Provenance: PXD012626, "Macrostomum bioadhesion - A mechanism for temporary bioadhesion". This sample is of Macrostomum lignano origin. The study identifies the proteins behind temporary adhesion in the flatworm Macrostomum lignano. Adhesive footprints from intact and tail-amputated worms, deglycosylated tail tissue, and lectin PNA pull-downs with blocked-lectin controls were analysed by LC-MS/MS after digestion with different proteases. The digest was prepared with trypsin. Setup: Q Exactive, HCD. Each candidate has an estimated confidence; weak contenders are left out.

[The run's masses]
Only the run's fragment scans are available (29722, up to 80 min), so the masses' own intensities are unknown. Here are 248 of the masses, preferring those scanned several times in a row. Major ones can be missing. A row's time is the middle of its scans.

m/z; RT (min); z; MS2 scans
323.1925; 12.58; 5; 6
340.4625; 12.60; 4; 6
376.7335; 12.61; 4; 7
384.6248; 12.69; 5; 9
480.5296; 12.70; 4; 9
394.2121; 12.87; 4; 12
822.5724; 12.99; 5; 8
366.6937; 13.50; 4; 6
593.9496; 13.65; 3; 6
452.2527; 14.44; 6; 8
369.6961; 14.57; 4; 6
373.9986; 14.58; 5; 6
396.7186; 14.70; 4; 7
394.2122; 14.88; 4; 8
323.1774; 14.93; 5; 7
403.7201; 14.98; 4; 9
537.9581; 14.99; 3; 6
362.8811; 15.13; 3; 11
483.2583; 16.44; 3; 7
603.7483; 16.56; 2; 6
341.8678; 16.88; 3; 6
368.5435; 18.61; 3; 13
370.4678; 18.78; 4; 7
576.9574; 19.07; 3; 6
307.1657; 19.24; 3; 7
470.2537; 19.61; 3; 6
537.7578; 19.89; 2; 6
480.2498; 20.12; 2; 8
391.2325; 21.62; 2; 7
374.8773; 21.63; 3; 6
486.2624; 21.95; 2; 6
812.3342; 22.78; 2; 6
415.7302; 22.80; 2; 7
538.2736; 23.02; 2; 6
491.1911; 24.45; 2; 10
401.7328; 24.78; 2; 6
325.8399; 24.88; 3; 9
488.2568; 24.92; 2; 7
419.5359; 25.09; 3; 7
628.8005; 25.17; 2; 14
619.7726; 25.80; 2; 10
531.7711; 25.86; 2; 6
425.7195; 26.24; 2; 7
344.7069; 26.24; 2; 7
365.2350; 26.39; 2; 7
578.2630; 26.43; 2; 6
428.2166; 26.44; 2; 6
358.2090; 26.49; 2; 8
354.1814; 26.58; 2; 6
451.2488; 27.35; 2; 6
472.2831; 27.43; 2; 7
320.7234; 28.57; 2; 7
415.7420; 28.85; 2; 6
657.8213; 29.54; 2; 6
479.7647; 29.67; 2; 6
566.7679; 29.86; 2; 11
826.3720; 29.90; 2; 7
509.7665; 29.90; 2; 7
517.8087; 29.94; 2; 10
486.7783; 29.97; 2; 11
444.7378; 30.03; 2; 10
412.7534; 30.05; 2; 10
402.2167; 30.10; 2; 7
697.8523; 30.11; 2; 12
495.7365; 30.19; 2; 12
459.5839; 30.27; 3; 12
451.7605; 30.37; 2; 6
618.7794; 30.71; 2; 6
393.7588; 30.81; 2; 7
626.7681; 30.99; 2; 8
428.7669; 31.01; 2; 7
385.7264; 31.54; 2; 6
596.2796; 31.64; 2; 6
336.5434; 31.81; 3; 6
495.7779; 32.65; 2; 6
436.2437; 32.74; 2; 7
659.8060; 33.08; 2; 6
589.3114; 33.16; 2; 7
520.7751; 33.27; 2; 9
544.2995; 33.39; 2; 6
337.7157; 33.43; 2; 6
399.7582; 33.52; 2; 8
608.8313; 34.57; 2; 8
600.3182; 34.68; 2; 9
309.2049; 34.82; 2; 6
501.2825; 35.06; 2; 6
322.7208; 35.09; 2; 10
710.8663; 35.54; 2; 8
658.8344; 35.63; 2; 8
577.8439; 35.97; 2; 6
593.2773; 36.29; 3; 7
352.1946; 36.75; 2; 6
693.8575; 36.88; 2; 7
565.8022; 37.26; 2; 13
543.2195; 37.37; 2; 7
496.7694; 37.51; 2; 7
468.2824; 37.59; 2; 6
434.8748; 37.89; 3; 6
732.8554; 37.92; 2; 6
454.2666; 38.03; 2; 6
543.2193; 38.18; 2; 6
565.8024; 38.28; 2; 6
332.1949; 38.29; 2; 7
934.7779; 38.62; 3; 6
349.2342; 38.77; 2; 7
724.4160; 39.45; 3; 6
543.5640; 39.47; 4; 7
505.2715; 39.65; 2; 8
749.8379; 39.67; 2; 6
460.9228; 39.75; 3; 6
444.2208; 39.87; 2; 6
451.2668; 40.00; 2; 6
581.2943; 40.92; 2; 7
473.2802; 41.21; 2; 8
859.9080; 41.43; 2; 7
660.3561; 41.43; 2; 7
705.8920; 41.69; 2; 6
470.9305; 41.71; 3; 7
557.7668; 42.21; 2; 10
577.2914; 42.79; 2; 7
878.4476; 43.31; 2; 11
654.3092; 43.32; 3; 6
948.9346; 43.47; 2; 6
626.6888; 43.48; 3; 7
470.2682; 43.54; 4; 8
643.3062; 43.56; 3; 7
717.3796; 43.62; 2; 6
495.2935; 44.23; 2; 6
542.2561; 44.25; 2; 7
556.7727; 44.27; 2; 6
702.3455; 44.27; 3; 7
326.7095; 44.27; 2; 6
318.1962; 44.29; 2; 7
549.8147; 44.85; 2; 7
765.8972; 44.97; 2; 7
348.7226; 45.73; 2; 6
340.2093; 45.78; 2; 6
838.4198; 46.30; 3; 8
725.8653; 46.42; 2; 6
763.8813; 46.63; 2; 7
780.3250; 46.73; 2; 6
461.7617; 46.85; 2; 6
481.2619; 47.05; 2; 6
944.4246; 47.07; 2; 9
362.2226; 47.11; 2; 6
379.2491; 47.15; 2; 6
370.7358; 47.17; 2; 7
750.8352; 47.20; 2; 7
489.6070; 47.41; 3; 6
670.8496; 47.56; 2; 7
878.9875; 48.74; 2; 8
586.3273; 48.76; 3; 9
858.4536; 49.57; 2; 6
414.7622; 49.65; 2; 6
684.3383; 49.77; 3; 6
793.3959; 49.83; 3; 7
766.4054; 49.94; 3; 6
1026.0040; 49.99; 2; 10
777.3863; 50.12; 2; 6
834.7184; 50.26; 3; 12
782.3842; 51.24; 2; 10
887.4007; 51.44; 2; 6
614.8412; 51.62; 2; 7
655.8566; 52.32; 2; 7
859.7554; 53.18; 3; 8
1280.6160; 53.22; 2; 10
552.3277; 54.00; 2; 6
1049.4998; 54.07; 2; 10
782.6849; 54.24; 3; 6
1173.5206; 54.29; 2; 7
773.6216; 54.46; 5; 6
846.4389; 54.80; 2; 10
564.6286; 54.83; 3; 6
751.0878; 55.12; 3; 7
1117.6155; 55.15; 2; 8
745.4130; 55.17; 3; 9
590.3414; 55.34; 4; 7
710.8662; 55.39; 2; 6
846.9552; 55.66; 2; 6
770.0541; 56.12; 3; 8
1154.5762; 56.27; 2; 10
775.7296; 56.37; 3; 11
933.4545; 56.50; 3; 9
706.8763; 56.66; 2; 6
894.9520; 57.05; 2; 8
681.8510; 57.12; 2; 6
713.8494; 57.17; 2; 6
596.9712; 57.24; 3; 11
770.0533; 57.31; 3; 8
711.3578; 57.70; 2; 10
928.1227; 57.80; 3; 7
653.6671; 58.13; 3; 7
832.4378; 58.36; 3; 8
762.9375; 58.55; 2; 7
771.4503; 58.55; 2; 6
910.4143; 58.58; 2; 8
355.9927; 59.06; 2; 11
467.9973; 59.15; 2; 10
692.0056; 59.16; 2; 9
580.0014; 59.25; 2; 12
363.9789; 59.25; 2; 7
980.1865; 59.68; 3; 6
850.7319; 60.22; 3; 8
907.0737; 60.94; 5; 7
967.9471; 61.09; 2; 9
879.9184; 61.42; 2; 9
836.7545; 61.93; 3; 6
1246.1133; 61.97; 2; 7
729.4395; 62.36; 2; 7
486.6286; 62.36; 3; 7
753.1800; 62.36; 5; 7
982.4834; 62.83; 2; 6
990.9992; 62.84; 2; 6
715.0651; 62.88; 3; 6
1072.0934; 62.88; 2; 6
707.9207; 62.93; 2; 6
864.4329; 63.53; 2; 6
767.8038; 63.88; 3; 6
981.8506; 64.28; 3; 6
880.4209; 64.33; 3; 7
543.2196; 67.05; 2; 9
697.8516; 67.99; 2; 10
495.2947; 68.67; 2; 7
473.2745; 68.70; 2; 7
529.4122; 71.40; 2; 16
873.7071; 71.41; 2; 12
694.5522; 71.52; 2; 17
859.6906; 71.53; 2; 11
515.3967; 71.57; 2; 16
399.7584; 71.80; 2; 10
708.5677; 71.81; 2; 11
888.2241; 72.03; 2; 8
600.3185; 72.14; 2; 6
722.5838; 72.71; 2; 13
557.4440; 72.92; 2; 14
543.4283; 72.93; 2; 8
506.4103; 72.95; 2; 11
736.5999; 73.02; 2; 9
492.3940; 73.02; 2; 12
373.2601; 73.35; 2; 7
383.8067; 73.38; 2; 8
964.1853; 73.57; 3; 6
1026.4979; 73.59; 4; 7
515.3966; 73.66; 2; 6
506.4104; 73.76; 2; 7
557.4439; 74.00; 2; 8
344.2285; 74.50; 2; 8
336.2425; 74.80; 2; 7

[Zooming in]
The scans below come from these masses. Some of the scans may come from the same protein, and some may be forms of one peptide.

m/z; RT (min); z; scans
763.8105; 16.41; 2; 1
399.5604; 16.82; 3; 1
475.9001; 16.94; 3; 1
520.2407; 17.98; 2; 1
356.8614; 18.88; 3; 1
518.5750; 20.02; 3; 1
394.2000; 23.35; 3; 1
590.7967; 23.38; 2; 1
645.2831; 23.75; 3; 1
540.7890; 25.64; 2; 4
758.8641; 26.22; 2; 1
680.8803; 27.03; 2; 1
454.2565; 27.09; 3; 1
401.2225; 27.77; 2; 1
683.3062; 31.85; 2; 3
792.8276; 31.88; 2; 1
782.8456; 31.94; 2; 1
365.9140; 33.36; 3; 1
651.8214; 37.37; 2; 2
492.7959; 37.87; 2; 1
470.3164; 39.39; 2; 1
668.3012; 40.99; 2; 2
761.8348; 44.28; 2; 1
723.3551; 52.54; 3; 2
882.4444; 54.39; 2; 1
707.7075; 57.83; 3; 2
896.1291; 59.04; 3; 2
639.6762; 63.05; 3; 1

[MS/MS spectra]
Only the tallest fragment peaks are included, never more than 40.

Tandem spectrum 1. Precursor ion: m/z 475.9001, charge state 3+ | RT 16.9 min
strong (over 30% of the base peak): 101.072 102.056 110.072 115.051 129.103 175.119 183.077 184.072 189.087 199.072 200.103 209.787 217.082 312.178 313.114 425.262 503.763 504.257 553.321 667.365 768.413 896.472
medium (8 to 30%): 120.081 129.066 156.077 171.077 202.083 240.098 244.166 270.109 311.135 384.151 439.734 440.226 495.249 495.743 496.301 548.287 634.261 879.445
Proposed peptide: GGSEAQQTNGALHR
Chance of being right: 99%
Lower-ranked matches: nothing close
Labelled peaks:
ion	m/z
immonium Q	101.072
immonium E	102.056
immonium H	110.072
b2+	115.051
internal GA	129.066
y1+	175.119
b3-H2O+	184.072
internal SE-CO	189.087
internal SE-H2O	199.072
internal AQ	200.103
b3+	202.083
internal SE	217.082
y2+	312.178
b4-H2O+	313.114
b5-H2O+	384.151
y3+	425.262
y8-H2O++	439.734
y8-NH3++	440.226
y4+	496.301
y9-H2O++	503.763
y9-NH3++	504.257
y10++	548.287
y5+	553.321
y6+	667.365
y7+	768.413
y8-NH3+	879.445
y8+	896.472

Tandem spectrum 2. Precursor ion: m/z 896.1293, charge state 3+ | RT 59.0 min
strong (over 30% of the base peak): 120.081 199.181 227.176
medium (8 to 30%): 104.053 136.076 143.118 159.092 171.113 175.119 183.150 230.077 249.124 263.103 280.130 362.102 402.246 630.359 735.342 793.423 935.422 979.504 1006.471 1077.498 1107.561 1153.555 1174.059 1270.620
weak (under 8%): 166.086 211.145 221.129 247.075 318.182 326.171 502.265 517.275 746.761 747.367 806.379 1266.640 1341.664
Proposed peptide: ILIPLDGSQHAEAAYQWYLDNIR
Chance of being right: 99%
Lower-ranked matches: nothing close
Labelled peaks:
ion	m/z
immonium Y	136.076
immonium W	159.092
y1+	175.119
internal IP-CO	183.150
a2+	199.181
internal IP	211.145
b2+	227.176
internal DN	230.077
internal PLD	326.171
y3+	402.246
y4+	517.275
y5+	630.359
y6+	793.423
y7+	979.504
y8+	1107.561
y20++	1174.059
y9+	1270.620
y10+	1341.664

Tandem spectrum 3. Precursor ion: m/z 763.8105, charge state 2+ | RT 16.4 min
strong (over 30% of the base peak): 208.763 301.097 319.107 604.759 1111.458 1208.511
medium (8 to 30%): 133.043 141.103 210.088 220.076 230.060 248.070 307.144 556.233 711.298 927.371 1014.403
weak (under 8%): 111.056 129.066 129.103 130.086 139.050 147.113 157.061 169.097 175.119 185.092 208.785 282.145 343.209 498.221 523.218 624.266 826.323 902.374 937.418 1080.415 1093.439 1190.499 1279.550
Proposed peptide: C[Carbamidomethyl]SAPPSTDSTSEC[Carbamidomethyl]K
Chance of being right: 99%
Lower-ranked matches: nothing close
Labelled peaks:
ion	m/z
y1-H2O+	129.103
y1-NH3+	130.086
a1+	133.043
internal AP-CO	141.103
y1+	147.113
internal AP	169.097
internal PS	185.092
a2+	220.076
b2-H2O+	230.060
b2+	248.070
internal PPS	282.145
b3-H2O+	301.097
y2+	307.144
b3+	319.107
internal PPSTD	498.221
y4+	523.218
y10++	556.233
y11++	604.759
y5+	624.266
y6+	711.298
y7+	826.323
y8+	927.371
y9+	1014.403
y10-H2O+	1093.439
y10+	1111.458
y11-H2O+	1190.499
y11+	1208.511
y12+	1279.550

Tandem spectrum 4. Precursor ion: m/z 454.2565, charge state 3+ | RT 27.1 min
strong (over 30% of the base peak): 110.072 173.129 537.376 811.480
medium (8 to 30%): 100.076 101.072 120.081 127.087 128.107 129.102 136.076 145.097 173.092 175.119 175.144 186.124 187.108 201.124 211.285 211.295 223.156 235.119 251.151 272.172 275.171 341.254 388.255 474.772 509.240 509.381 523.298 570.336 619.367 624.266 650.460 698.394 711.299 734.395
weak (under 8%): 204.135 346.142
Proposed peptide: TVNPHLQQGLPR picked at isotope +1
Chance of being right: 99%
Lower-ranked matches: nothing close
Labelled peaks:
ion	m/z
immonium Q	101.072
immonium H	110.072
a2+	173.129
y1+	175.119
b2+	201.124
y2+	272.172
y8++	474.772
y9++	523.298
y5+	570.336
y6+	698.394
y7+	811.480

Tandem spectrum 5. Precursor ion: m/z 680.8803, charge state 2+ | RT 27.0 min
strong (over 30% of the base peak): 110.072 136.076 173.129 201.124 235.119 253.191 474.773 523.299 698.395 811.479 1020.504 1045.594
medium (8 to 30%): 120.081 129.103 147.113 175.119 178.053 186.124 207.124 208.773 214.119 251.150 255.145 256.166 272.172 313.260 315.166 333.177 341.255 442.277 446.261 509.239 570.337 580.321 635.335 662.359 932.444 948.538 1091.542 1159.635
Proposed peptide: TVNPHLQQGLPR picked at isotope +1
Chance of being right: 99%
Lower-ranked matches: nothing close
Labelled peaks:
ion	m/z
immonium H	110.072
a2+	173.129
y1+	175.119
internal VN-CO	186.124
b2+	201.124
internal PH-CO	207.124
internal VN	214.119
internal PH	235.119
internal HL	251.150
y2-NH3+	255.145
y2+	272.172
b3+	315.166
y4+	442.277
y8++	474.773
y9++	523.299
y5+	570.337
y10++	580.321
b6+	662.359
y6+	698.395
y7+	811.479
y8+	948.538
y9+	1045.594
y10+	1159.635

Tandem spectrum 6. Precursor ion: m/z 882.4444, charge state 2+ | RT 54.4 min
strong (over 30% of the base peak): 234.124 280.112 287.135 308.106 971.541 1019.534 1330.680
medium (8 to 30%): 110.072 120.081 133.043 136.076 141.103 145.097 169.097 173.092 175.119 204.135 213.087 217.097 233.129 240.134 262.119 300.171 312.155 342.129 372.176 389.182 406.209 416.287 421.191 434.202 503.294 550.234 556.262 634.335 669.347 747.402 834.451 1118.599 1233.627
Proposed peptide: TANFPDVGQSLMNTLR
Chance of being right: 99%
Lower-ranked matches: nothing close
Labelled peaks:
ion	m/z
immonium F	120.081
a2+	145.097
b2+	173.092
y1+	175.119
internal PD	213.087
internal NF-CO	234.124
internal NF	262.119
b3+	287.135
internal PDV	312.155
a4+	406.209
b4+	434.202
y4+	503.294
y5+	634.335
y7+	834.451
y9+	1019.534
y10+	1118.599
y11+	1233.627
y12+	1330.680
Probable second peptide in the scan: C[Carbamidomethyl]FIEEIPEDTLLVGK, 2+, precursor 881.95. Ions: y2+ 204.135, b2+ 308.106, y4+ 416.287, b3+ 421.191, b4+ 550.234, y9+ 971.541

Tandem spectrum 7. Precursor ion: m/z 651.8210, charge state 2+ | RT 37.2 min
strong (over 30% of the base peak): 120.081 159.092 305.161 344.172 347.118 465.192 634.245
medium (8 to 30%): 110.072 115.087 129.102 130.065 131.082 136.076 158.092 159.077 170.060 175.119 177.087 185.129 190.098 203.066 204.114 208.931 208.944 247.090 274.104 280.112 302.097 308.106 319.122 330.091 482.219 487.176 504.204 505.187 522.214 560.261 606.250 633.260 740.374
Proposed peptide: FVHENLLSADSA
Chance of being right: 60%
Lower-ranked matches: other - 40%
Labelled peaks:
ion	m/z
immonium H	110.072
immonium F	120.081
y2-H2O+	159.077
y2+	177.087
y3-H2O+	274.104
b6+	740.374

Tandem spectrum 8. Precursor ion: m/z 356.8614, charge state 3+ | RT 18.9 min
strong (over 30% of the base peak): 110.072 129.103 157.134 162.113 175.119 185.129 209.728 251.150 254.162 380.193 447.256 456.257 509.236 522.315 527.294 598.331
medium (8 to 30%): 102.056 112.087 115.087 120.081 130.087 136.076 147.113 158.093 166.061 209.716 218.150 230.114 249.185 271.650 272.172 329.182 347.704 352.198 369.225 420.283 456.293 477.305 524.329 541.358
Proposed peptide: IHEEITQAK
Chance of being right: 95%
Lower-ranked matches: nothing close
Labelled peaks:
ion	m/z
immonium E	102.056
immonium H	110.072
y1-H2O+	129.103
y1-NH3+	130.087
y1+	147.113
y2+	218.150
b2+	251.150
y3-NH3+	329.182
a3+	352.198
b3+	380.193
y4+	447.256
b4+	509.236

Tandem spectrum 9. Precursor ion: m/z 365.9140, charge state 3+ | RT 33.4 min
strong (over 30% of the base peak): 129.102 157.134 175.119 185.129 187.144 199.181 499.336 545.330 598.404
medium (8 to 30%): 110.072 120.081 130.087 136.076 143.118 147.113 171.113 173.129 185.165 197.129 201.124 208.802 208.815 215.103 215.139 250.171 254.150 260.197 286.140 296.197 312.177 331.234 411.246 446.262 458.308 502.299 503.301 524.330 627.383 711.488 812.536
Proposed peptide: LAVTIVPVKR
Chance of being right: 99%
Lower-ranked matches: nothing close
Labelled peaks:
ion	m/z
a2+	157.134
y1+	175.119
b2+	185.129
y4++	250.171
internal VPV	296.197
y4+	499.336
y5+	598.404
y6+	711.488
y7+	812.536

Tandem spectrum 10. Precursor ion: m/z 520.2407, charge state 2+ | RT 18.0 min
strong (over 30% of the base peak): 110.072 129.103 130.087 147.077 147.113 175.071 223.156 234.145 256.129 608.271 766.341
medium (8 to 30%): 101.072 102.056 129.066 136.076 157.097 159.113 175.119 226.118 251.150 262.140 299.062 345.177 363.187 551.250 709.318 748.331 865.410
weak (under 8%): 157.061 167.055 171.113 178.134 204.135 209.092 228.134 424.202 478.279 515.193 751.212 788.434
Proposed peptide: SSVGTGGMESK
Chance of being right: 99%
Lower-ranked matches: nothing close
Labelled peaks:
ion	m/z
immonium E	102.056
y1-H2O+	129.103
y1-NH3+	130.087
a2+	147.077
y1+	147.113
b2-H2O+	157.061
internal VG	157.097
b2+	175.071
y2+	234.145
b3-H2O+	256.129
y3-H2O+	345.177
y3+	363.187
y9-H2O++	424.202
y5+	551.250
y6+	608.271
y7+	709.318
y8-H2O+	748.331
y8+	766.341
y9+	865.410

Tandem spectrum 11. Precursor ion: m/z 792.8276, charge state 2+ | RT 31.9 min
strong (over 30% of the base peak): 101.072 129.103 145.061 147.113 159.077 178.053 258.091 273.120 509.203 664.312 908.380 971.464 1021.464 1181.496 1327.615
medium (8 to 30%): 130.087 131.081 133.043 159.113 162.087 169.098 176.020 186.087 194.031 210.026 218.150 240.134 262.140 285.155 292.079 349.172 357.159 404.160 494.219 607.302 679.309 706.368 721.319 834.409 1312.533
Proposed peptide: SGQMC[Carbamidomethyl]LDNGLC[Carbamidomethyl]SDK
Chance of being right: 99%
Lower-ranked matches: nothing close
Labelled peaks:
ion	m/z
immonium Q	101.072
y1-H2O+	129.103
y1-NH3+	130.087
immonium C(cam)	133.043
b2+	145.061
y1+	147.113
y2+	262.140
b3+	273.120
internal NGL	285.155
y3+	349.172
b4+	404.160
y4+	509.203
y6+	679.309
y8+	908.380
y9+	1021.464
y10+	1181.496
y11+	1312.533
Probable second peptide in the scan: SAVPC[Carbamidomethyl]VHIVC[Carbamidomethyl]DEAK, 2+, precursor 792.88. Ions: b2+ 159.077, y2+ 218.150, y6+ 721.319, y7+ 834.409, y8+ 971.464, y11+ 1327.615

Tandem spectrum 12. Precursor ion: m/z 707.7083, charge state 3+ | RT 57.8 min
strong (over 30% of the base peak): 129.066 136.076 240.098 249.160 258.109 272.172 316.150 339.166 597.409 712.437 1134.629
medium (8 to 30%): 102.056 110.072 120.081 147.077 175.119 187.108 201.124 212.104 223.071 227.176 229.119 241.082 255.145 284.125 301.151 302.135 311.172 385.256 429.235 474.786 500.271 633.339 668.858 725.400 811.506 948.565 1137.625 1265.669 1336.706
Proposed peptide: EQVSDLLAMGEHVDLVIPR
Chance of being right: 99%
Lower-ranked matches: nothing close
Labelled peaks:
ion	m/z
a1+	102.056
immonium H	110.072
y1+	175.119
internal VS	187.108
internal DL-CO	201.124
internal LL	227.176
internal DL	229.119
b2-H2O+	240.098
b2-NH3+	241.082
y2-NH3+	255.145
b2+	258.109
y2+	272.172
internal VSD-H2O	284.125
internal VSD	302.135
internal SDL	316.150
b3-H2O+	339.166
y3+	385.256
internal SDLL	429.235
y8++	474.786
y5+	597.409
y11++	633.339
y12++	668.858
y6+	712.437
y13++	725.400
y7+	811.506
y8+	948.565
y10+	1134.629
y11+	1265.669
y12+	1336.706

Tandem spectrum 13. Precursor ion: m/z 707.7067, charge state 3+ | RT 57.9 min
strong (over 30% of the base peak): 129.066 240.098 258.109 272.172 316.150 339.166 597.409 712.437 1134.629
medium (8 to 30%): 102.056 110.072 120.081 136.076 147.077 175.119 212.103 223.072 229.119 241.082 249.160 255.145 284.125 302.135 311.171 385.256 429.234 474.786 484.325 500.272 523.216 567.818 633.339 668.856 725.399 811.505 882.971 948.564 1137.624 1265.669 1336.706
Same precursor as scan 12 and at about the same time. Recurring here: that scan's y8+, y8++, y10+, y11+, y11++, y12+, y12++ and y13++.
Proposed peptide: EQVSDLLAMGEHVDLVIPR
Chance of being right: 99%
Lower-ranked matches: nothing close
Labelled peaks:
ion	m/z
a1+	102.056
immonium H	110.072
y1+	175.119
internal DL	229.119
b2-H2O+	240.098
b2-NH3+	241.082
y2-NH3+	255.145
b2+	258.109
y2+	272.172
internal VSD-H2O	284.125
internal VSD	302.135
internal SDL	316.150
b3-H2O+	339.166
y3+	385.256
internal SDLL	429.234
y8++	474.786
y4+	484.325
y10++	567.818
y5+	597.409
y11++	633.339
y12++	668.856
y6+	712.437
y13++	725.399
y7+	811.505
y16++	882.971
y8+	948.564
y10+	1134.629
y11+	1265.669
y12+	1336.706

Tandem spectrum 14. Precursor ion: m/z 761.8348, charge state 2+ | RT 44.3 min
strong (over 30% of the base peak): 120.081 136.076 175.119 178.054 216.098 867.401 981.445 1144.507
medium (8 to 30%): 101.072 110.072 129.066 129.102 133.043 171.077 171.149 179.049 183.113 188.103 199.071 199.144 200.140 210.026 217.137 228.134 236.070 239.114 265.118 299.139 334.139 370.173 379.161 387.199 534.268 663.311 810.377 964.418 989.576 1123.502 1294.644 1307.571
Proposed peptide: TNYYNGFEFPDR
Chance of being right: 99%
Lower-ranked matches: nothing close
Labelled peaks:
ion	m/z
immonium F	120.081
immonium Y	136.076
y1+	175.119
a2+	188.103
b2-NH3+	199.071
b2+	216.098
internal GFE	334.139
y3-NH3+	370.173
b3+	379.161
y3+	387.199
y4+	534.268
y5+	663.311
y6+	810.377
y7+	867.401
y8-NH3+	964.418
y8+	981.445
y9+	1144.507
y10+	1307.571

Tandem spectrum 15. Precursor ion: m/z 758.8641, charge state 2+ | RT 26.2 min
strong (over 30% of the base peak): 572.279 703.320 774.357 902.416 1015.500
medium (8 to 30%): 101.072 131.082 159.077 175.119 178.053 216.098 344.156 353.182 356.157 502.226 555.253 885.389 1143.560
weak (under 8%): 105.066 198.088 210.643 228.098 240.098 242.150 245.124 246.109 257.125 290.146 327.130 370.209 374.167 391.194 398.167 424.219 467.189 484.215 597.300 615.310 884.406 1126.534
Proposed peptide: SASQQLQAMPANDR
Chance of being right: 99%
Lower-ranked matches: nothing close
Labelled peaks:
ion	m/z
immonium Q	101.072
a2+	131.082
b2+	159.077
y1+	175.119
internal SQ-H2O	198.088
internal SQ	216.098
b3-H2O+	228.098
internal QL	242.150
b3+	246.109
internal QQ	257.125
y2+	290.146
internal SQQ	344.156
b4-H2O+	356.157
internal QQL	370.209
b4+	374.167
internal PAND	398.167
b5-H2O+	484.215
b5+	502.226
y5-NH3+	555.253
y5+	572.279
b6-H2O+	597.300
b6+	615.310
y6+	703.320
y7+	774.357
y8-H2O+	884.406
y8-NH3+	885.389
y8+	902.416
y9+	1015.500
y10-NH3+	1126.534
y10+	1143.560

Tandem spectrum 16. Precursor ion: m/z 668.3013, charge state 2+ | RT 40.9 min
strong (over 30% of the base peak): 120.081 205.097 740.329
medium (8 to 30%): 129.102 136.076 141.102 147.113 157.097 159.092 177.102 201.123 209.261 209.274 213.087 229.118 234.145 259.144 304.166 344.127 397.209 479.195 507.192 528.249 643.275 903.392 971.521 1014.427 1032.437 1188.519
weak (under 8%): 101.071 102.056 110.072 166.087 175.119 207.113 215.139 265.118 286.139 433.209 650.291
Proposed peptide: FGVEYPDMYSK
Chance of being right: 99%
Lower-ranked matches: nothing close
Labelled peaks:
ion	m/z
immonium E	102.056
immonium F	120.081
y1-H2O+	129.102
immonium Y	136.076
y1+	147.113
internal GV	157.097
a2+	177.102
internal VE-CO	201.123
b2+	205.097
internal PD	213.087
internal VE	229.118
y2+	234.145
internal GVE	286.139
b3+	304.166
internal PDM	344.127
y3+	397.209
b4+	433.209
internal YPDM	507.192
y4+	528.249
y5+	643.275
y6+	740.329
y7+	903.392
y8-H2O+	1014.427
y8+	1032.437
y10+	1188.519

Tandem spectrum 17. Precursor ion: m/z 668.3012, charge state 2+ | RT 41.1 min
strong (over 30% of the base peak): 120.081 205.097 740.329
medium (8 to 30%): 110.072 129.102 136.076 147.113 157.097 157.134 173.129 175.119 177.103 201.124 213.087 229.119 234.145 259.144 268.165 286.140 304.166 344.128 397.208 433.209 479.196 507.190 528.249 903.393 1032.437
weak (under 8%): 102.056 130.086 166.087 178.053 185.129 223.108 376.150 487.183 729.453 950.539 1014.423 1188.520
Same precursor as scan 16 and at about the same time. The peaks in common include scan 16's y1+, y2+, y3+, y4+, y6+, y7+, y8+ and y10+.
Proposed peptide: FGVEYPDMYSK
Chance of being right: 99%
Lower-ranked matches: nothing close
Labelled peaks:
ion	m/z
immonium E	102.056
immonium F	120.081
y1-H2O+	129.102
y1-NH3+	130.086
immonium Y	136.076
y1+	147.113
internal GV	157.097
a2+	177.103
internal VE-CO	201.124
b2+	205.097
internal PD	213.087
internal VE	229.119
y2+	234.145
internal GVE	286.140
b3+	304.166
internal PDM	344.128
internal YPD	376.150
y3+	397.208
b4+	433.209
internal YPDM	507.190
y4+	528.249
y6+	740.329
y7+	903.393
y8-H2O+	1014.423
y8+	1032.437
y10+	1188.520

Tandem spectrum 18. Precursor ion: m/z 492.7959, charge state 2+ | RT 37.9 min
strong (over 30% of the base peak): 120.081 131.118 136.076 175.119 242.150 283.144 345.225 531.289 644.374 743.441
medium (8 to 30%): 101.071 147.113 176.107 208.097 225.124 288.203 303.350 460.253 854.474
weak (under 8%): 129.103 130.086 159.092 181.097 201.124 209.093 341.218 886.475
Proposed peptide: LQVLADGLR
Chance of being right: 99%
Lower-ranked matches: nothing close
Labelled peaks:
ion	m/z
immonium Q	101.071
y1+	175.119
b2-NH3+	225.124
b2+	242.150
y2+	288.203
b3+	341.218
y3+	345.225
y4+	460.253
y5+	531.289
y6+	644.374
y7+	743.441
y8-NH3+	854.474

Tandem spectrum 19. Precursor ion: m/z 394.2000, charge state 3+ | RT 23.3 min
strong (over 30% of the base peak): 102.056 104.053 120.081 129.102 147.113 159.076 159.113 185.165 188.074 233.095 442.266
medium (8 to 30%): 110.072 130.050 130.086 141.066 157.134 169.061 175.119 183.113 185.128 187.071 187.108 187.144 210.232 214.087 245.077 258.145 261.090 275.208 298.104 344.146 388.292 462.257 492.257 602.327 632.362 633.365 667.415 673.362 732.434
Proposed peptide: KAQDEFSVEK
Chance of being right: 60%
Lower-ranked matches: other - 40%
Labelled peaks:
ion	m/z
immonium E	102.056
immonium F	120.081
y1-H2O+	129.102
y1-NH3+	130.086
y1+	147.113
b2-NH3+	183.113
y2-H2O+	258.145
y4+	462.257

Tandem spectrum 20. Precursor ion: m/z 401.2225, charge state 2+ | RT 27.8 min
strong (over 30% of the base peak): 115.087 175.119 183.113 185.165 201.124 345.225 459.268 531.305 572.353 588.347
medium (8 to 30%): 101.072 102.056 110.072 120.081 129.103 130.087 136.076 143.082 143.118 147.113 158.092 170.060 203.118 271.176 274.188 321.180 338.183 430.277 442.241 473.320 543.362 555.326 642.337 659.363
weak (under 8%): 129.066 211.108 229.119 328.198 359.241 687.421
Proposed peptide: AAQWAVR
Chance of being right: 99%
Lower-ranked matches: nothing close
Labelled peaks:
ion	m/z
immonium Q	101.072
a2+	115.087
b2+	143.082
y1-NH3+	158.092
y1+	175.119
y2+	274.188
y3-NH3+	328.198
y3+	345.225
y4+	531.305
y5-NH3+	642.337
y5+	659.363

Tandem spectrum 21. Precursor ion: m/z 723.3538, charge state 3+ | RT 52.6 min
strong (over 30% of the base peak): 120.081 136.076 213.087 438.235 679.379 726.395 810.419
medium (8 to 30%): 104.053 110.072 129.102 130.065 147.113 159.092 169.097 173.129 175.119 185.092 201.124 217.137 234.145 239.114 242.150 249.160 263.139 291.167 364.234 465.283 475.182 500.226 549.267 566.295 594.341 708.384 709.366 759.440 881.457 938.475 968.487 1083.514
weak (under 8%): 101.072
Proposed peptide: LLHTFNPDFDSAMLQFGSK
Chance of being right: 99%
Lower-ranked matches: nothing close
Labelled peaks:
ion	m/z
immonium Q	101.072
immonium M	104.053
immonium H	110.072
immonium F	120.081
y1-H2O+	129.102
y1+	147.113
internal PD-CO	185.092
internal PD	213.087
y2+	234.145
internal HT	239.114
internal LQ	242.150
y3+	291.167
b3+	364.234
y4+	438.235
b4+	465.283
internal PDFD	475.182
internal HTFN	500.226
y5-NH3+	549.267
y5+	566.295
b5-H2O+	594.341
y6+	679.379
b6-H2O+	708.384
b6-NH3+	709.366
b6+	726.395
y7+	810.419
y8+	881.457
b8+	938.475
y9+	968.487
y10+	1083.514

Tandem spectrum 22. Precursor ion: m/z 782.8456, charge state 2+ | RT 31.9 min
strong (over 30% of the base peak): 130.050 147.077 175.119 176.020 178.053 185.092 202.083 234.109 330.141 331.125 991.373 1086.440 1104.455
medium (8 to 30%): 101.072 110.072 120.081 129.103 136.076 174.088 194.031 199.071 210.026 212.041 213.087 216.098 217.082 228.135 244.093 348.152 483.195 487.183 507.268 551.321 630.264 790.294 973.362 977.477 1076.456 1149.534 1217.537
Proposed peptide: DPSDGDNENINFAR picked at isotope +1
Chance of being right: 70%
Lower-ranked matches: other - 30%
Labelled peaks:
ion	m/z
immonium F	120.081
y1+	175.119
a2+	185.092
b2+	213.087
y4+	507.268
y8+	977.477
y10+	1149.534

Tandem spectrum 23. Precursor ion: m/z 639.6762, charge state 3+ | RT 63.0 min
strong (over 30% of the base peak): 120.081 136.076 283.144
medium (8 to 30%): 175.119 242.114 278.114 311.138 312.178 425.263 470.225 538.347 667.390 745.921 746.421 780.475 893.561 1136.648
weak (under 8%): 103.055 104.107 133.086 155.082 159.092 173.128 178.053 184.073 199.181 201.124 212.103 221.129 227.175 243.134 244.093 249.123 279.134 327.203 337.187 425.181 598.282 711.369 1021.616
Proposed peptide: FYNPGSLDQLLELLHR picked at isotope +2
Chance of being right: 99%
Lower-ranked matches: nothing close
Labelled peaks:
ion	m/z
immonium F	120.081
immonium Y	136.076
internal PG	155.082
internal SL-CO	173.128
y1+	175.119
internal LL-CO	199.181
internal SL	201.124
internal NP	212.103
internal LL	227.175
internal PGS	242.114
internal LE	243.134
internal DQ	244.093
internal YN	278.114
a2+	283.144
b2+	311.138
y2+	312.178
b3+	425.181
y3+	425.263
internal PGSLD	470.225
y4+	538.347
internal PGSLDQ	598.282
y5+	667.390
y13++	745.921
y13++ iso1	746.421
y6+	780.475
y7+	893.561
y8+	1021.616
y9+	1136.648

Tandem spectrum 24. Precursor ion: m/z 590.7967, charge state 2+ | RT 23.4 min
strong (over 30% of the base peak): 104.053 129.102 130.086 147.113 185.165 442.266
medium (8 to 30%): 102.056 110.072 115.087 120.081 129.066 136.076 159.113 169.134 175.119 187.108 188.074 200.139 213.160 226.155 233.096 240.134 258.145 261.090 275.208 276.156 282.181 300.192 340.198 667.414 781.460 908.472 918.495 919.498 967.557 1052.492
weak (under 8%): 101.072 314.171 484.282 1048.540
Proposed peptide: KAQDEFSVEK
Chance of being right: 90%
Lower-ranked matches: nothing close
Labelled peaks:
ion	m/z
immonium Q	101.072
immonium E	102.056
immonium F	120.081
y1-H2O+	129.102
y1-NH3+	130.086
y1+	147.113
b2+	200.139
y2-H2O+	258.145
y2+	276.156
y9+	1052.492

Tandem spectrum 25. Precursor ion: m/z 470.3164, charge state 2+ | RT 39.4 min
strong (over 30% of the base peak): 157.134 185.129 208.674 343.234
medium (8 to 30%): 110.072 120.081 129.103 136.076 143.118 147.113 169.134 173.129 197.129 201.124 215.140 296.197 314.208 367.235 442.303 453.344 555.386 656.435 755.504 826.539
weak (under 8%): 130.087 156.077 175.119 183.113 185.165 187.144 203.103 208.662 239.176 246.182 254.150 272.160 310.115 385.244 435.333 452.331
Compared with scan 9, this peptide measures about 156.10 Da lighter. Shared peaks include that scan's b2+. Moved by the same mass: that scan's y4+ to 343.234 (y3+ here), y5+ to 442.303 (y4+ here), y6+ to 555.386 (y5+ here), y7+ to 656.435 (y6+ here).
Proposed peptide: LAVTIVPVK
Chance of being right: 99%
Lower-ranked matches: nothing close
Labelled peaks:
ion	m/z
y1-H2O+	129.103
y1-NH3+	130.087
y1+	147.113
a2+	157.134
internal VP-CO	169.134
internal VT-CO	173.129
internal VT-H2O	183.113
b2+	185.129
internal TI-CO	187.144
internal VP	197.129
internal VT	201.124
internal TI	215.140
y2+	246.182
internal AVT-H2O	254.150
internal AVT	272.160
internal VPV	296.197
internal VTI	314.208
y3+	343.234
b4-H2O+	367.235
b4+	385.244
y4+	442.303
y5+	555.386
y6+	656.435
y7+	755.504
y8+	826.539

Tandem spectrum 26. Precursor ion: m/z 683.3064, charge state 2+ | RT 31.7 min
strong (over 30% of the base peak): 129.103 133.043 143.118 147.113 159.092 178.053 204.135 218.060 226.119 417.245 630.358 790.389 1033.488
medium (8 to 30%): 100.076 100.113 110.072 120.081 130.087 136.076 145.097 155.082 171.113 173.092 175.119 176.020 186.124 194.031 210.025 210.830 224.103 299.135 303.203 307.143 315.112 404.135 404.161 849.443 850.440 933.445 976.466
Proposed peptide: ATC[Carbamidomethyl]GWC[Carbamidomethyl]GGVNVGK
Chance of being right: 99%
Lower-ranked matches: nothing close
Labelled peaks:
ion	m/z
y1-H2O+	129.103
y1-NH3+	130.087
immonium C(cam)	133.043
a2+	145.097
y1+	147.113
b2-H2O+	155.082
immonium W	159.092
b2+	173.092
y2-H2O+	186.124
y2+	204.135
y3+	303.203
b3-H2O+	315.112
y4+	417.245
y7+	630.358
y8+	790.389
y9+	976.466
y10+	1033.488

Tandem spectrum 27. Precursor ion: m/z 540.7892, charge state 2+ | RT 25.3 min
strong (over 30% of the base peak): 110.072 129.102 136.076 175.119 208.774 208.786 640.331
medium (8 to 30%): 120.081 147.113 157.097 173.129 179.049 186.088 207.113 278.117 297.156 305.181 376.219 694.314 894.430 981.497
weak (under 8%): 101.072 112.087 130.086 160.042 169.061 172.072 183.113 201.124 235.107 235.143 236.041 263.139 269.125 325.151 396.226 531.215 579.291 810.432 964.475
Proposed peptide: VGNGLTYAGTK
Chance of being right: 99%
Lower-ranked matches: nothing close
Labelled peaks:
ion	m/z
a2+	129.102
y1-NH3+	130.086
immonium Y	136.076
y1+	147.113
b2+	157.097
y3+	305.181
y4+	376.219
y6+	640.331
y8+	810.432
y10-NH3+	964.475
y10+	981.497

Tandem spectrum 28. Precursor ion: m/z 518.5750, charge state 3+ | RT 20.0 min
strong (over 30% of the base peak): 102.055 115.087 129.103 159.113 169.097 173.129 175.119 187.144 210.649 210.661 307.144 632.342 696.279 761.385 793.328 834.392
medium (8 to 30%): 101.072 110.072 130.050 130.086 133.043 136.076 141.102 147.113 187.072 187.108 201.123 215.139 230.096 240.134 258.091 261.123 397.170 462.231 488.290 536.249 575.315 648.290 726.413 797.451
Proposed peptide: KPYVSGEPC[Carbamidomethyl]TQC[Carbamidomethyl]K
Chance of being right: 99%
Lower-ranked matches: nothing close
Labelled peaks:
ion	m/z
immonium Q	101.072
immonium E	102.055
y1-H2O+	129.103
y1-NH3+	130.086
immonium C(cam)	133.043
immonium Y	136.076
y1+	147.113
y2+	307.144
y6++	397.170
b4+	488.290
y4+	536.249
b5+	575.315
b6+	632.342
y5+	696.279
b7+	761.385
y6+	793.328

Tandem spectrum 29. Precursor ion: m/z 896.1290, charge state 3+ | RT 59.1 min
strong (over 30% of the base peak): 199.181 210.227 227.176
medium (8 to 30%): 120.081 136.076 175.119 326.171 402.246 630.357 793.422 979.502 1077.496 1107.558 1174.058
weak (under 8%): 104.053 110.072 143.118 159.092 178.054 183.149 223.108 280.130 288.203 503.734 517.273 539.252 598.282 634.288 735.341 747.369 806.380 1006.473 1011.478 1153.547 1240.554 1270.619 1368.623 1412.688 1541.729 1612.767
The same precursor as scan 2 and at about the same time. Shared peaks include scan 2's y3+, y4+, y5+, y6+, y7+, y8+, y9+ and y20++.
Proposed peptide: ILIPLDGSQHAEAAYQWYLDNIR
Chance of being right: 99%
Lower-ranked matches: nothing close
Labelled peaks:
ion	m/z
immonium H	110.072
immonium Y	136.076
immonium W	159.092
y1+	175.119
a2+	199.181
b2+	227.176
y2+	288.203
internal PLD	326.171
y3+	402.246
y4+	517.273
internal PLDGSQ	598.282
y5+	630.357
y6+	793.422
y7+	979.502
y17++	1011.478
y8+	1107.558
y20++	1174.058
y9+	1270.619
y11+	1412.688
y12+	1541.729
y13+	1612.767

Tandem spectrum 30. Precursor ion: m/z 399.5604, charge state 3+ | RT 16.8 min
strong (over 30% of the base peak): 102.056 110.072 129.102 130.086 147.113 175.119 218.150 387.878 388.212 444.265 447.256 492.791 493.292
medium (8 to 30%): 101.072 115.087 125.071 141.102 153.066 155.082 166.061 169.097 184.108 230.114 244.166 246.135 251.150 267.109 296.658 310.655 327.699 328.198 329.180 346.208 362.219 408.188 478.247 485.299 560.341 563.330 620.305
Against scan 8, this peptide measures about 128.10 Da heavier. The peaks in common include scan 8's y1+, y2+ and y4+.
Proposed peptide: KIHEEITQAK
Chance of being right: 99%
Lower-ranked matches: nothing close
Labelled peaks:
ion	m/z
immonium Q	101.072
immonium E	102.056
immonium H	110.072
y1-H2O+	129.102
y1-NH3+	130.086
y1+	147.113
y2+	218.150
b4-NH3++	246.135
b5-NH3++	310.655
y3-H2O+	328.198
y3-NH3+	329.180
y3+	346.208
b3-NH3+	362.219
y4+	447.256
y8++	478.247
y5+	560.341
b5-NH3+	620.305

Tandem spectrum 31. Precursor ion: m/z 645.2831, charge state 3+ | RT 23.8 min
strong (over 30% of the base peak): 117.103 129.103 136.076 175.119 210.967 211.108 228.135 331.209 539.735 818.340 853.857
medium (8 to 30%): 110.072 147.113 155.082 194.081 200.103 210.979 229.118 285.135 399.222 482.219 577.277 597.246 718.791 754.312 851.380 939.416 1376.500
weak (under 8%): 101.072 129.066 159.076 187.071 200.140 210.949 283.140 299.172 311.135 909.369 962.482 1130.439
Proposed peptide: VQAGAAGADDDRDDMDGVR
Chance of being right: 99%
Lower-ranked matches: nothing close
Labelled peaks:
ion	m/z
immonium Q	101.072
internal AG	129.066
internal AD-CO	159.076
y1+	175.119
internal AD	187.071
internal QA	200.103
a2+	200.140
b2-NH3+	211.108
b2+	228.135
b3+	299.172
y3+	331.209
y8++	482.219
y9++	539.735
y5+	577.277
y10++	597.246
y13++	718.791
y14++	754.312
y16++	818.340
y17++	853.857
y18-NH3++	909.369

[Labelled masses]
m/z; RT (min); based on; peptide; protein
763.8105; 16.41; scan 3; C[Carbamidomethyl]SAPPSTDSTSEC[Carbamidomethyl]K; ShKT domain-containing protein (A0A1I8IW12)
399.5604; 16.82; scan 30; KIHEEITQAK; Uncharacterized protein (A0A267GMF7)
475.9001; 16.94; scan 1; GGSEAQQTNGALHR; Delta-1-pyrroline-5-carboxylate synthase (A0A267FIF3)
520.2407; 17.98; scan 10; SSVGTGGMESK; Delta-1-pyrroline-5-carboxylate synthase (A0A267FIF3)
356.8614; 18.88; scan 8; IHEEITQAK; Uncharacterized protein (A0A267GMF7)
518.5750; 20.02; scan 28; KPYVSGEPC[Carbamidomethyl]TQC[Carbamidomethyl]K; ShKT domain-containing protein (A0A1I8IW12)
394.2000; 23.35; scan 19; KAQDEFSVEK (uncertain); Dynein light chain 1, cytoplasmic (A0A267DHS4), if the peptide is right
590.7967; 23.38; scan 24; KAQDEFSVEK; Dynein light chain 1, cytoplasmic (A0A267DHS4)
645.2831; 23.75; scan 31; VQAGAAGADDDRDDMDGVR; Dynein light chain 1, cytoplasmic (A0A267DHS4)
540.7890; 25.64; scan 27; VGNGLTYAGTK; ShKT domain-containing protein (A0A1I8IW12)
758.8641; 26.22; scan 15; SASQQLQAMPANDR; Delta-1-pyrroline-5-carboxylate synthase (A0A267FIF3)
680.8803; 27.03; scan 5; TVNPHLQQGLPR picked at isotope +1; Uncharacterized protein (A0A267F8R1)
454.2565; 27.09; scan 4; TVNPHLQQGLPR picked at isotope +1; Uncharacterized protein (A0A267F8R1)
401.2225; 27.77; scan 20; AAQWAVR; Delta-1-pyrroline-5-carboxylate synthase (A0A267FIF3)
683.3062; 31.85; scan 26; ATC[Carbamidomethyl]GWC[Carbamidomethyl]GGVNVGK; ShKT domain-containing protein (A0A1I8IW12)
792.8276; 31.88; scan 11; SGQMC[Carbamidomethyl]LDNGLC[Carbamidomethyl]SDK; ShKT domain-containing protein (A0A1I8IW12)
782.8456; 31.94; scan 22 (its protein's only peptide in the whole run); DPSDGDNENINFAR picked at isotope +1 (uncertain); Uncharacterized protein (A0A267DXT7), if the peptide is right (rests on one peptide)
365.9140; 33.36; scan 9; LAVTIVPVKR; UspA domain-containing protein (A0A267DRP7)
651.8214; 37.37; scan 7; FVHENLLSADSA (uncertain); Delta-1-pyrroline-5-carboxylate synthase (A0A267FIF3), if the peptide is right
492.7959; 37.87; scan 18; LQVLADGLR; Delta-1-pyrroline-5-carboxylate synthase (A0A267FIF3)
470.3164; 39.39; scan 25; LAVTIVPVK; UspA domain-containing protein (A0A267DRP7)
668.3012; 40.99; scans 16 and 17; FGVEYPDMYSK; Uncharacterized protein (A0A267F8R1)
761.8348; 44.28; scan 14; TNYYNGFEFPDR; ShKT domain-containing protein (A0A1I8IW12)
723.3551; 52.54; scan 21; LLHTFNPDFDSAMLQFGSK; Delta-1-pyrroline-5-carboxylate synthase (A0A267FIF3)
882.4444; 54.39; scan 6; TANFPDVGQSLMNTLR; ShKT domain-containing protein (A0A1I8IW12)
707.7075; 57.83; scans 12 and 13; EQVSDLLAMGEHVDLVIPR; Delta-1-pyrroline-5-carboxylate synthase (A0A267FIF3)
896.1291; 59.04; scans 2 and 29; ILIPLDGSQHAEAAYQWYLDNIR; UspA domain-containing protein (A0A267DRP7)
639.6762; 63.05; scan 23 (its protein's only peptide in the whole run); FYNPGSLDQLLELLHR picked at isotope +2; FAD-binding PCMH-type domain-containing protein (A0A267FJD6) (rests on one peptide)

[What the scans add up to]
- Scans 1, 10, 12, 13, 15, 18, 20 and 21: 7 peptides of Delta-1-pyrroline-5-carboxylate synthase (BOX15_Mlig006424g2, A0A267FIF3). These scans cover residues 267-296, 299-305, 353-366, 413-421, 485-498 and 521-539 of its 773 residues. Scan 7 may belong here too.
- Scans 2, 9, 25 and 29: 3 peptides of UspA domain-containing protein (BOX15_Mlig007404g1, A0A267DRP7). These scans cover residues 1-23 and 139-148 of its 165 residues.
- Scans 3, 6, 11, 14, 26, 27 and 28: 7 peptides of ShKT domain-containing protein (A0A1I8IW12). These scans cover residues 98-113, 192-218, 226-239, 273-285, 311-321 and 340-351 of its 398 residues.
- Scans 4, 5, 16 and 17: 2 peptides of Uncharacterized protein (BOX15_Mlig020109g1, A0A267F8R1). These scans cover residues 9-20 and 50-60 of its 154 residues.
- Scans 8 and 30: 2 peptides of Uncharacterized protein (BOX15_Mlig022712g1, A0A267GMF7). These scans cover residues 39-48 of its 218 residues.
- Scans 24 and 31: 2 peptides of Dynein light chain 1, cytoplasmic (BOX15_Mlig001654g3, A0A267DHS4). These scans cover residues 79-97 and 119-128 of its 190 residues. Scan 19 may belong here too.